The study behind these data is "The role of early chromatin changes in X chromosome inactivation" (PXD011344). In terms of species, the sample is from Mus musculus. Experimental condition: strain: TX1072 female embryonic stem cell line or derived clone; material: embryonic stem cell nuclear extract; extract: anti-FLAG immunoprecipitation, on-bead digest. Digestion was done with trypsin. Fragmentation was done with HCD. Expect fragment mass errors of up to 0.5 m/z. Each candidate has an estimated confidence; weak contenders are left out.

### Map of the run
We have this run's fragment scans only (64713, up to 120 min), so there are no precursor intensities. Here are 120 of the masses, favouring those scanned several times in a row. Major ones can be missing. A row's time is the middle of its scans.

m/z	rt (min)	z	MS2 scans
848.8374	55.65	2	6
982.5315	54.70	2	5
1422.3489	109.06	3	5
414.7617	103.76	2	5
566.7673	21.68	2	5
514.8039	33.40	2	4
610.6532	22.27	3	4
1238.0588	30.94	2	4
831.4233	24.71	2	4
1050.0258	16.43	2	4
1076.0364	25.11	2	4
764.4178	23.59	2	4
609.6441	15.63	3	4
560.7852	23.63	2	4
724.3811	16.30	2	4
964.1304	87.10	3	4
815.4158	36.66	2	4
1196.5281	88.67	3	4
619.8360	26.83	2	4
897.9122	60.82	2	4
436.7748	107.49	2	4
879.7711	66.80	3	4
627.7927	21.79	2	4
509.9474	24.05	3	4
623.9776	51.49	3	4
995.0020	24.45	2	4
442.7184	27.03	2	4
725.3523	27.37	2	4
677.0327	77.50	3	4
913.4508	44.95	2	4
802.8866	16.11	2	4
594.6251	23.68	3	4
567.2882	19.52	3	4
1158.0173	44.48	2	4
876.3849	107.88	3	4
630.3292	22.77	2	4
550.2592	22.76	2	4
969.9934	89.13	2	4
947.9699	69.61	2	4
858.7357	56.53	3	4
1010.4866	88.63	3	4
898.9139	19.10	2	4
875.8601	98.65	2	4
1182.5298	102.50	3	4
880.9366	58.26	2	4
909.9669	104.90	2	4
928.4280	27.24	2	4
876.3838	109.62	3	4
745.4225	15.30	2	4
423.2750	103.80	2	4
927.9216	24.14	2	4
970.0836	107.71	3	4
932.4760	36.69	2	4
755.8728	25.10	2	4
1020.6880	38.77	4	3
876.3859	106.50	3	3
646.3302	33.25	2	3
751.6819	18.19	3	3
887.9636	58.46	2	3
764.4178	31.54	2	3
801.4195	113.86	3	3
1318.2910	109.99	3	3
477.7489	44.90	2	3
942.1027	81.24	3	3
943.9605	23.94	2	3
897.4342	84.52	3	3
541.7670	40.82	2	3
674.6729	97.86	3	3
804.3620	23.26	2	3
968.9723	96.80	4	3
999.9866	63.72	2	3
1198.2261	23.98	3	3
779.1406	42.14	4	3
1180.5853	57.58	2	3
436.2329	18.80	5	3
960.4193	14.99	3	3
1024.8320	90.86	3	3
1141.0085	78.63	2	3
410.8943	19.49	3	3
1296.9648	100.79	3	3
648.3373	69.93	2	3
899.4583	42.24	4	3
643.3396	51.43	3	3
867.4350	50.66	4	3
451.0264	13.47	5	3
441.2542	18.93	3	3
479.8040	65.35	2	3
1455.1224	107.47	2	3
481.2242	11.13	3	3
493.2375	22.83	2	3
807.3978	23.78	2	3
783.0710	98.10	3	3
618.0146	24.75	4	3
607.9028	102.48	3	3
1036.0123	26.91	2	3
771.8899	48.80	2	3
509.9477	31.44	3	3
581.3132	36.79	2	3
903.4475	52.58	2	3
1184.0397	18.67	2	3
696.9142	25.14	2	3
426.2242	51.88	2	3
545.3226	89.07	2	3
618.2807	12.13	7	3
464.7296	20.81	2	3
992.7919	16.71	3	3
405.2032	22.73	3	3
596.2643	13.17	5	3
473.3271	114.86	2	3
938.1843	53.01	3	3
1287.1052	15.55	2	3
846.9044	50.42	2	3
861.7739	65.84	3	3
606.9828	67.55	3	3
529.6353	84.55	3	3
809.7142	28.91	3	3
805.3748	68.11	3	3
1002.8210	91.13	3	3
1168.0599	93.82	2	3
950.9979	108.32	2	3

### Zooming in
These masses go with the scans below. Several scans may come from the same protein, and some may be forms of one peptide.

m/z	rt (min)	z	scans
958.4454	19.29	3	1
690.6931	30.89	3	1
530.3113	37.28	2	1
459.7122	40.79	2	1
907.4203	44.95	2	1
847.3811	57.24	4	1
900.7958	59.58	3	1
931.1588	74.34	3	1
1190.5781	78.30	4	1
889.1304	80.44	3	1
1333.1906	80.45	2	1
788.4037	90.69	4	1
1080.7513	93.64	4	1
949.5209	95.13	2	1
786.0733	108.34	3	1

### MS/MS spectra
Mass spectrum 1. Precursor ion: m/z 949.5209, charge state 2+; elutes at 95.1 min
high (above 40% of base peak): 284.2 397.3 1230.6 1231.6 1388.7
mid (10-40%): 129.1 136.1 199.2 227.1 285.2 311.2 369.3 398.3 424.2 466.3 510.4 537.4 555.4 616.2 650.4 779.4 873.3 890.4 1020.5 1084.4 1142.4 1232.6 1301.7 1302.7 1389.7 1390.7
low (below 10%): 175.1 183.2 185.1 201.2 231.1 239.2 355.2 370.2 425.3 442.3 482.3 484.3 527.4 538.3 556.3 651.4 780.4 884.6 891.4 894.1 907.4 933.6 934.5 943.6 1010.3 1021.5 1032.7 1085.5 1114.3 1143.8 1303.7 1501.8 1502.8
What each peak is: 779.4 = y7, 907.4 = y8 +Q, 1020.5 = y9 +L, 1230.6 = y11 +PI, 1301.7 = y12 +A, 1388.7 = y13 +S, 1501.8 = y14 +I, 284.2 = b3 +LGL, 397.3 = b4 +I, 510.4 = b5 +I, 129.1 = y1-H2O, 201.2 = y2-NH3, 890.4 = y8-NH3, 369.3 = a4, 482.3 = a5, 650.4 = y6 or b7-H2O, 398.3 = b4 M+1, 1021.5 = y9 M+1, 1231.6 = y11 M+1, 1302.7 = y12 M+1, 1389.7 = y13 M+1, 1502.8 = y14 M+1
Best match: LGLIISAPILQEGMDEAK 0.99

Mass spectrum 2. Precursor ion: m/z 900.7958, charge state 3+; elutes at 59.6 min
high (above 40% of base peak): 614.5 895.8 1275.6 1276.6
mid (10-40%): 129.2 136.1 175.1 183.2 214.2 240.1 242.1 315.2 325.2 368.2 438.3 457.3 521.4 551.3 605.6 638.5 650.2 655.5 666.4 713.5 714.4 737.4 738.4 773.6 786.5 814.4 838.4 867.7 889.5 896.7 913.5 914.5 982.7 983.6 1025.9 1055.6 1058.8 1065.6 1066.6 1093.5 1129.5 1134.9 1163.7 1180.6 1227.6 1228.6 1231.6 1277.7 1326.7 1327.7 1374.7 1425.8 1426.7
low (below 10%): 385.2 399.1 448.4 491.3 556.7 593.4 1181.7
What each peak is: 175.1 = y1 +R, 551.3 = y4 +NFD, 737.4 = y6 +GE, 838.4 = y7 +T, 1065.6 = y9 +NI, 1275.6 = y11 +PI, 638.5 = y11++, 1374.7 = y12 +V, 1058.8 = y19++, 814.4 = b7, 913.5 = b8 +V, 457.3 = b8++, 521.4 = b9++ +Q, 556.7 = b10++ +A, 1227.6 = b11 +D, 614.5 = b11++, 1326.7 = b12 +V, 1425.8 = b13 +V, 982.7 = b18++, 240.1 = b2-H2O, 368.2 = b3-H2O, 713.5 = b6 or b13++, 738.4 = y6 M+1, 914.5 = b8 M+1, 1066.6 = y9 M+1, 1228.6 = b11 M+1, 1276.6 = y11 M+1, 1327.7 = b12 M+1, 1426.7 = b13 M+1
Best match: TRQQAQTVQADVVPINITGENFDR 0.99

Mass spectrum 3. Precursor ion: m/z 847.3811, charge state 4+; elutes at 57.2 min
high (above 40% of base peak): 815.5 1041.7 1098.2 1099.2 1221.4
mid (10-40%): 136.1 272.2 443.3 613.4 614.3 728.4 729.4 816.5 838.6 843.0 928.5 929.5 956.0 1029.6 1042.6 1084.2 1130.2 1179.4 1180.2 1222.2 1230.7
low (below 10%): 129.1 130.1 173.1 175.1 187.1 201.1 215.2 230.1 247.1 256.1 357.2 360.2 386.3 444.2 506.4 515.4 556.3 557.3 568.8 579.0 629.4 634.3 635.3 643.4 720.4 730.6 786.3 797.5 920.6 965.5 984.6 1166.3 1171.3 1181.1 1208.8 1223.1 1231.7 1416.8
What each peak is: 175.1 = y1 +R, 272.2 = y2 +P, 386.3 = y3 +N, 443.3 = y4 +G, 556.3 = y5 +L, 613.4 = y6 +G, 728.4 = y7 +D, 815.5 = y8 +S, 928.5 = y9 +L, 1029.6 = y10 +T, 515.4 = y10++, 201.1 = b2 +SL, 635.3 = b6, 920.6 = b16++, 956.0 = b17++ +A, 984.6 = b18++ +G, 1041.7 = b19++ +N, 1098.2 = b20++ +L, 1179.4 = b21++ +Y, 797.5 = y8-H2O, 173.1 = a2, 843.0 = prec-H2O++++, 136.1 = imm Y, 614.3 = y6 M+1, 729.4 = y7 M+1, 816.5 = y8 M+1, 929.5 = y9 M+1
Best match: SLCSEDHDGYYTTTHEAGNLYTLSDGLGNPR 0.99

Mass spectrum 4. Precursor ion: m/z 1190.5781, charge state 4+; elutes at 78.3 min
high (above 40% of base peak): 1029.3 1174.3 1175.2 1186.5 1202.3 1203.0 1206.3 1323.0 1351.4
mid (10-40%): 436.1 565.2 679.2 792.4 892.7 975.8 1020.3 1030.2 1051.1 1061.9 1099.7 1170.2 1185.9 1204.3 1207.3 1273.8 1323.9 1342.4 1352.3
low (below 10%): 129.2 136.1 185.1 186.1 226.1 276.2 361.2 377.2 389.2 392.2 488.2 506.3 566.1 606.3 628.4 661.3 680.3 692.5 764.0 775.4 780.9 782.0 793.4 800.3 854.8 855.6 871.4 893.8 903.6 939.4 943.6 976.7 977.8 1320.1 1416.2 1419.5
What each peak is: no ion series assigned
Best match: unidentified

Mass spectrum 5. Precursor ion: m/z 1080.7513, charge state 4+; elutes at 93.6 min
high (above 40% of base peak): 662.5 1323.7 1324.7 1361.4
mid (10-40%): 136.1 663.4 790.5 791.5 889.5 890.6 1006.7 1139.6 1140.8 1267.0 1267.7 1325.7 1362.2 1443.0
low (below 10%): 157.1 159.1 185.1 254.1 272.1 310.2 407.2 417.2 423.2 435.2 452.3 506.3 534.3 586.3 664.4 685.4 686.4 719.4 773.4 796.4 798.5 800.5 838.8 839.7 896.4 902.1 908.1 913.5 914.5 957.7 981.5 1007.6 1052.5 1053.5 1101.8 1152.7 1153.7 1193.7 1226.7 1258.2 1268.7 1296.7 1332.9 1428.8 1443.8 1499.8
What each peak is: 452.3 = y3 +NYR, 790.5 = y6 +QPL, 889.5 = y7 +V, 1052.5 = y8 +Y, 1139.6 = y9 +S, 1226.7 = y10 +S, 1323.7 = y11 +P, 800.5 = y13++ +YI, 310.2 = b3 +GDH, 423.2 = b4 +L, 586.3 = b5 +Y, 685.4 = b6 +V, 798.5 = b7 +L, 913.5 = b8 +D, 1267.0 = b22++, 1332.9 = b23++ +M, 1361.4 = b24++ +G, 1443.0 = b25++ +Y, 157.1 = y1-H2O, 435.2 = y3-NH3, 773.4 = y6-NH3, 1193.7 = b21-H2O++, 1258.2 = b22-H2O++, 662.5 = y5 or y11++, 136.1 = imm Y, 159.1 = imm W, 791.5 = y6 M+1, 890.6 = y7 M+1, 1053.5 = y8 M+1, 1324.7 = y11 M+1
Best match: GDHLYVLDTSGGEWWYAHNTTEMGYIPSSYVQPLNYR 0.99

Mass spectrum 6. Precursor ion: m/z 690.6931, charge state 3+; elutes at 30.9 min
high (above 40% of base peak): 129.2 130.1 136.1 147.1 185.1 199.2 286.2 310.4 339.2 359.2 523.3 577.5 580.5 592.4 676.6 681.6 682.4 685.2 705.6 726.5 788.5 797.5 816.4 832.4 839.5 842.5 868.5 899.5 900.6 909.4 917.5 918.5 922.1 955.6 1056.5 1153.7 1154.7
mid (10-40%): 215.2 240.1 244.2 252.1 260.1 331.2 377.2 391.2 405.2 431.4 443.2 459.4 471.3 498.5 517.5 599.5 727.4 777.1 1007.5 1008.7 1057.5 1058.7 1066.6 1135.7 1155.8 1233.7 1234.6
What each peak is: 147.1 = y1 +K, 244.2 = y2 +P, 331.2 = y3 +S, 726.5 = y7, 797.5 = y8 +A, 868.5 = y9 +A, 955.6 = y10 +S, 1056.5 = y11 +T, 1153.7 = y12 +P, 577.5 = y12++, 252.1 = b2 +NH, 339.2 = b3 +S, 523.3 = b5 +PS, 359.2 = b7++ +PP, 816.4 = b8 +V, 917.5 = b9 +T, 459.4 = b9++, 129.2 = y1-H2O, 1135.7 = y12-H2O, 899.5 = b9-H2O, 727.4 = y7 M+1, 900.6 = b9-H2O M+1, 1057.5 = y11 M+1, 1154.7 = y12 M+1
Best match: NHSPSPPVTPTSAAPNLASPK 0.99

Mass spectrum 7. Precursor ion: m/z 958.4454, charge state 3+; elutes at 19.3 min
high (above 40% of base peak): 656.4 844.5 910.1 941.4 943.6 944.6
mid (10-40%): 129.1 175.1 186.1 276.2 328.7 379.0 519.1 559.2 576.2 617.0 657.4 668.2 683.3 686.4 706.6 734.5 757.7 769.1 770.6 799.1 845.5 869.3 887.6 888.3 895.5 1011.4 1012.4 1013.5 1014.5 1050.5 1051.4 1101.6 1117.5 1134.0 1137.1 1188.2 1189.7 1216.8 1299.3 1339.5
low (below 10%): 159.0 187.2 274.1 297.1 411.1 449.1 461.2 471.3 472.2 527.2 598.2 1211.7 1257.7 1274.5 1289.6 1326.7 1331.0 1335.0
What each peak is: 175.1 = y1 +R, 276.2 = y2 +T, 472.2 = y4 +PV, 656.4 = y6 +PS, 328.7 = y6++, 757.7 = y7 +T, 844.5 = y8 +S, 943.6 = y9 +V, 1101.6 = y11 +SA, 1289.6 = y13 +TS, 274.1 = b3 +SVS, 576.2 = b6 +NST, 686.4 = b7-H2O, 159.0 = a2, 559.2 = y5 or b6-NH3, 657.4 = y6 M+1, 845.5 = y8 M+1
Best match: SVSNSTQTSSSSSQSETSSAVSTPSPVTR 0.99

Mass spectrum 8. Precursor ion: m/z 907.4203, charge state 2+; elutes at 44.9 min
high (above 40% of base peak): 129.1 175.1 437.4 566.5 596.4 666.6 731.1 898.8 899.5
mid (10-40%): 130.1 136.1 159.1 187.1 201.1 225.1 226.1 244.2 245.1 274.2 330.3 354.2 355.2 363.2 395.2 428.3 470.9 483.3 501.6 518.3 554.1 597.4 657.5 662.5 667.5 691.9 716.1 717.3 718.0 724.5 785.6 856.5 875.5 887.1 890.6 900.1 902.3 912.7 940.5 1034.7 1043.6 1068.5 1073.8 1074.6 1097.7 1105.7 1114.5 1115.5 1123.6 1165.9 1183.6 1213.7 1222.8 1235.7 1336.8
What each peak is: no ion series assigned
Best match: no confident match

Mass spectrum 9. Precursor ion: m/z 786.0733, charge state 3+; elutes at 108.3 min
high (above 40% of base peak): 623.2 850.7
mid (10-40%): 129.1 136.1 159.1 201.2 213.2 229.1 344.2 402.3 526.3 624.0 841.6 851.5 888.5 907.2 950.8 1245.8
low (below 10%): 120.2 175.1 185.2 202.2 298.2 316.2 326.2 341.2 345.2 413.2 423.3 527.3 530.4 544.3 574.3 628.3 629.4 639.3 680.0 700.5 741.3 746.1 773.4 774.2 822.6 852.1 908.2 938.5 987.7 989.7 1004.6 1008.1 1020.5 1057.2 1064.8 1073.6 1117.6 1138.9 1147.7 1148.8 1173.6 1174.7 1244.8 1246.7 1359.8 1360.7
What each peak is: 402.3 = y4, 530.4 = y5 +K, 700.5 = y7 +GL, 888.5 = y9 +GM, 987.7 = y10 +V, 1173.6 = y11 +W, 1359.8 = y13 +GE, 773.4 = y14++ +W, 850.7 = y16++ +PG, 907.2 = y17++ +L, 950.8 = y18++ +S, 1064.8 = y20++ +DL, 229.1 = b2 +DL, 344.2 = b3 +D, 544.3 = b5 +LS, 129.1 = y1-H2O, 841.6 = y16-H2O++, 326.2 = b3-H2O, 526.3 = b5-H2O, 201.2 = a2, 316.2 = a3, 159.1 = imm W, 1174.7 = y11 M+1, 1360.7 = y13 M+1
Best match: DLDLSLPGWGEWVGMGLKPSAK 0.99

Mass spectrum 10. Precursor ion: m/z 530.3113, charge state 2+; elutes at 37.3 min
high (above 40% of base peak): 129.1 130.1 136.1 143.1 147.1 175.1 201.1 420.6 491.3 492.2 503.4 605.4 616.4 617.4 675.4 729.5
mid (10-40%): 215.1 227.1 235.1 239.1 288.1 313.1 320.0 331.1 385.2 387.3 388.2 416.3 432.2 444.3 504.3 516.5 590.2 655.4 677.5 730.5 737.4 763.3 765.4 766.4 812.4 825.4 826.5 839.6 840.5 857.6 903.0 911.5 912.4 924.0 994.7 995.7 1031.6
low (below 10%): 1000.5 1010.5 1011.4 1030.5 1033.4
What each peak is: 175.1 = y1 +R, 288.1 = y2 +L, 416.3 = y3 +K, 503.4 = y4 +S, 616.4 = y5 +L, 729.5 = y6 +L, 331.1 = b3 +SNE, 444.3 = b4 +L, 313.1 = b3-H2O, 504.3 = y4 M+1, 617.4 = y5 M+1, 730.5 = y6 M+1
Best match: SNELLSKLR 0.95

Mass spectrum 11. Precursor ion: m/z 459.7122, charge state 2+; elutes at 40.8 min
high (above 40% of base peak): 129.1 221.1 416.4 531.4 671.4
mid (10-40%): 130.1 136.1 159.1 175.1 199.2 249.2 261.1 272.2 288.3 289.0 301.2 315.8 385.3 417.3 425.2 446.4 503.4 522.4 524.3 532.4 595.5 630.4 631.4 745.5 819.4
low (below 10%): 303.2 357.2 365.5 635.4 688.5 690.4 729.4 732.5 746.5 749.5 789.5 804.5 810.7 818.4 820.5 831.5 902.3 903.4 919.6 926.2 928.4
What each peak is: 175.1 = y1 +R, 288.3 = y2 +L, 531.4 = y4 +NE, 789.5 = y6 +EE, 532.4 = y4 M+1
Best match: EEENELR 0.80 or EEENEIR 0.10
These differ only by I and L, which have the same mass.

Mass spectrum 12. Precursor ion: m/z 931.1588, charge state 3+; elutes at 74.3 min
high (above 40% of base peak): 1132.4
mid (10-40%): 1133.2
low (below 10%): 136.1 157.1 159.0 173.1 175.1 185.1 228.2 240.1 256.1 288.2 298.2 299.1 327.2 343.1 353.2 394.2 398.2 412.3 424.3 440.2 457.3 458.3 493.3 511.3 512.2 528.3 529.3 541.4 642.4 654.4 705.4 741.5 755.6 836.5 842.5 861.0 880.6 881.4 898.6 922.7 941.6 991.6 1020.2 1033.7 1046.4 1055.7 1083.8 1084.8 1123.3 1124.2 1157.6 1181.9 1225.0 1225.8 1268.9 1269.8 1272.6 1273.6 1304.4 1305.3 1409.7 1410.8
What each peak is: 457.3 = y4, 528.3 = y5 +A, 642.4 = y6 +N, 755.6 = y7 +L, 842.5 = y8 +S, 941.6 = y9 +V, 1157.6 = y11 +SE, 1272.6 = y12 +D, 1409.7 = y13 +H, 1083.8 = y21++, 1132.4 = y22++ +P, 1181.9 = y23++ +V, 1268.9 = y25++ +SS, 1304.4 = y26++ +A, 185.1 = b2 +AL, 256.1 = b3 +A, 529.3 = b6 +SSV, 440.2 = y4-NH3, 1123.3 = y22-H2O++, 412.3 = b5-H2O, 228.2 = a3, 1273.6 = y12 M+1, 1410.8 = y13 M+1
Best match: ALASSVPGATTLLSLHDSEVSLNAPANR 0.99

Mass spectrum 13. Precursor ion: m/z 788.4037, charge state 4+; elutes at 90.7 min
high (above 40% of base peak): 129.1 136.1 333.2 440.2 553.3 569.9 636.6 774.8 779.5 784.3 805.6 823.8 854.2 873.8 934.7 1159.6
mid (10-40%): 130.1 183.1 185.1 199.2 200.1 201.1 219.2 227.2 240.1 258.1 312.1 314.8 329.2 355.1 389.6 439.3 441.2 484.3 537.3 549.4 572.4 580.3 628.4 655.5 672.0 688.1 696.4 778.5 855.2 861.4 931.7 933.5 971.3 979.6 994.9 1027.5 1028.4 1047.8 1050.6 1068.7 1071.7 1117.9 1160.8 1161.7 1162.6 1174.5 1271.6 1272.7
What each peak is: 333.2 = y2 +WK, 549.4 = y4 +TD, 696.4 = y5 +F, 1174.5 = y9, 1271.6 = y10 +P, 636.6 = y10++, 672.0 = y11++ +A, 805.6 = y14++ +PAV, 537.3 = y14+++, 854.2 = y15++ +P, 569.9 = y15+++, 655.5 = y17+++ +KE, 774.8 = y20+++ +PME, 823.8 = y21+++ +F, 861.4 = y22+++ +I, 329.2 = b3 +QAE, 129.1 = y1-H2O, 183.1 = b2-NH3, 312.1 = b3-NH3, 439.3 = b4-H2O, 784.3 = prec-H2O++++, 1272.7 = y10 M+1
Best match: QAEQLIFPMEKEPPAVAPIEHVFTDWK 0.99

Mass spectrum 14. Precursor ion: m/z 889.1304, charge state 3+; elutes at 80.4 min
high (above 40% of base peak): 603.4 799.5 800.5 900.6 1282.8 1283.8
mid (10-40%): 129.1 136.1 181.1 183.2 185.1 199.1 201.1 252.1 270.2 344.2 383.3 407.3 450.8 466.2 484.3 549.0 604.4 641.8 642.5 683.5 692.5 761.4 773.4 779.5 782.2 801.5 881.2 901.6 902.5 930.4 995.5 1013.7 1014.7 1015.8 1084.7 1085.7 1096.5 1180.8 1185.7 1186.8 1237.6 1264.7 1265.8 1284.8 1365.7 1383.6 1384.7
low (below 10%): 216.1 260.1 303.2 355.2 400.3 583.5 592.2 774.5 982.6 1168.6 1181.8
What each peak is: 407.3 = y3 +FLK, 603.4 = y5 +PV, 799.5 = y7 +PV, 400.3 = y7++, 900.6 = y8 +T, 450.8 = y8++, 1013.7 = y9 +L, 1084.7 = y10 +A, 1185.7 = y11 +T, 1282.8 = y12 +P, 201.1 = b2 +VT, 779.5 = b8, 1168.6 = b12, 1383.6 = b14 +NT, 982.6 = b20++, 129.1 = y1-H2O, 1180.8 = y23-H2O++, 183.2 = b2-H2O, 270.2 = b3-H2O, 761.4 = b8-H2O, 260.1 = y2 or a3, 641.8 = b13++ or y12++, 683.5 = b14-H2O++ or y13-H2O++, 692.5 = y13++ or b14++, 136.1 = imm Y, 604.4 = y5 M+1, 800.5 = y7 M+1, 901.6 = y8 M+1, 1186.8 = y11 M+1, 1384.7 = b14 M+1
Best match: VTSPSSGYSSQSNTPTALTPVPVFLK 0.99

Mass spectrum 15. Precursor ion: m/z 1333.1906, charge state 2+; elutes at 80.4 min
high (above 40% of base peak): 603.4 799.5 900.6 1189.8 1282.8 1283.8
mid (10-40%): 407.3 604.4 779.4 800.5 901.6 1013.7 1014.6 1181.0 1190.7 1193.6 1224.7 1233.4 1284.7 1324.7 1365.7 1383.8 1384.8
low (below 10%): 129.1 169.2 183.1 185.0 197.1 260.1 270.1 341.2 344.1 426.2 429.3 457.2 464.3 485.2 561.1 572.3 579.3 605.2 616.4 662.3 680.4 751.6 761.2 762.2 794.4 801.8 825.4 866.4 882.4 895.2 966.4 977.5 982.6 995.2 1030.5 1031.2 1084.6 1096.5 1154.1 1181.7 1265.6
The same neutral mass as scan 14, at another charge and at about the same time. Recurring here: scan 14's b8, y3, y5, y7, y8, y9, y10 and y12.
What each peak is: 407.3 = y3 +FLK, 603.4 = y5 +PV, 799.5 = y7 +PV, 900.6 = y8 +T, 1013.7 = y9 +L, 1084.6 = y10 +A, 1282.8 = y12 +PT, 1383.8 = y13 +T, 1189.8 = y23++, 1233.4 = y24++ +S, 616.4 = b7, 779.4 = b8 +Y, 866.4 = b9 +S, 129.1 = y1-H2O, 183.1 = b2-H2O, 270.1 = b3-H2O, 761.2 = b8-H2O, 1365.7 = b14-H2O, 604.4 = y5 M+1, 800.5 = y7 M+1, 901.6 = y8 M+1, 1283.8 = y12 M+1, 1384.8 = y13 M+1
Best match: VTSPSSGYSSQSNTPTALTPVPVFLK 0.99

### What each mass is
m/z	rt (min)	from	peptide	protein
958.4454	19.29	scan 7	SVSNSTQTSSSSSQSETSSAVSTPSPVTR	Dlc1
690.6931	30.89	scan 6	NHSPSPPVTPTSAAPNLASPK	Nhsl1
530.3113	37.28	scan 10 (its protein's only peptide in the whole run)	SNELLSKLR	Serac1 (rests on one peptide)
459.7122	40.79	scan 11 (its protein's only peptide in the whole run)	EEENELR (I or L uncertain)	Fmnl2 (or a close relative) (rests on one peptide)
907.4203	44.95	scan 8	not assigned	-
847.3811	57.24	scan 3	SLCSEDHDGYYTTTHEAGNLYTLSDGLGNPR	Nhsl1
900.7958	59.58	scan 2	TRQQAQTVQADVVPINITGENFDR	a variant or close relative of Nhsl1
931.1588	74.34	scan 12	ALASSVPGATTLLSLHDSEVSLNAPANR	Nhsl1
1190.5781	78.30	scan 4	not assigned	-
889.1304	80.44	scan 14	VTSPSSGYSSQSNTPTALTPVPVFLK	Nhsl1
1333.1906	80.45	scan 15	VTSPSSGYSSQSNTPTALTPVPVFLK	Nhsl1
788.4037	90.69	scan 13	QAEQLIFPMEKEPPAVAPIEHVFTDWK	Utp14b
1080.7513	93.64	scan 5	GDHLYVLDTSGGEWWYAHNTTEMGYIPSSYVQPLNYR	Sh3bp4
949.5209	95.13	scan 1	LGLIISAPILQEGMDEAK	Dlc1
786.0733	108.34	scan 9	DLDLSLPGWGEWVGMGLKPSAK	Utp14b

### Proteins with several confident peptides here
- Scans 1 and 7: 2 peptides of Rho GTPase-activating protein 7 (Dlc1, Q9R0Z9). These scans cover residues 255-272 and 298-326 of its 1092 residues.
- Scans 2, 3, 6, 12, 14 and 15: 5 peptides of NHS-like protein 1 (Nhsl1, Q8CAF4) or of its close relatives.
- Scans 9 and 13: 2 peptides of U3 small nucleolar RNA-associated protein 14 homolog B (Utp14b, Q6EJB6). These scans cover residues 152-178 and 607-628 of its 756 residues.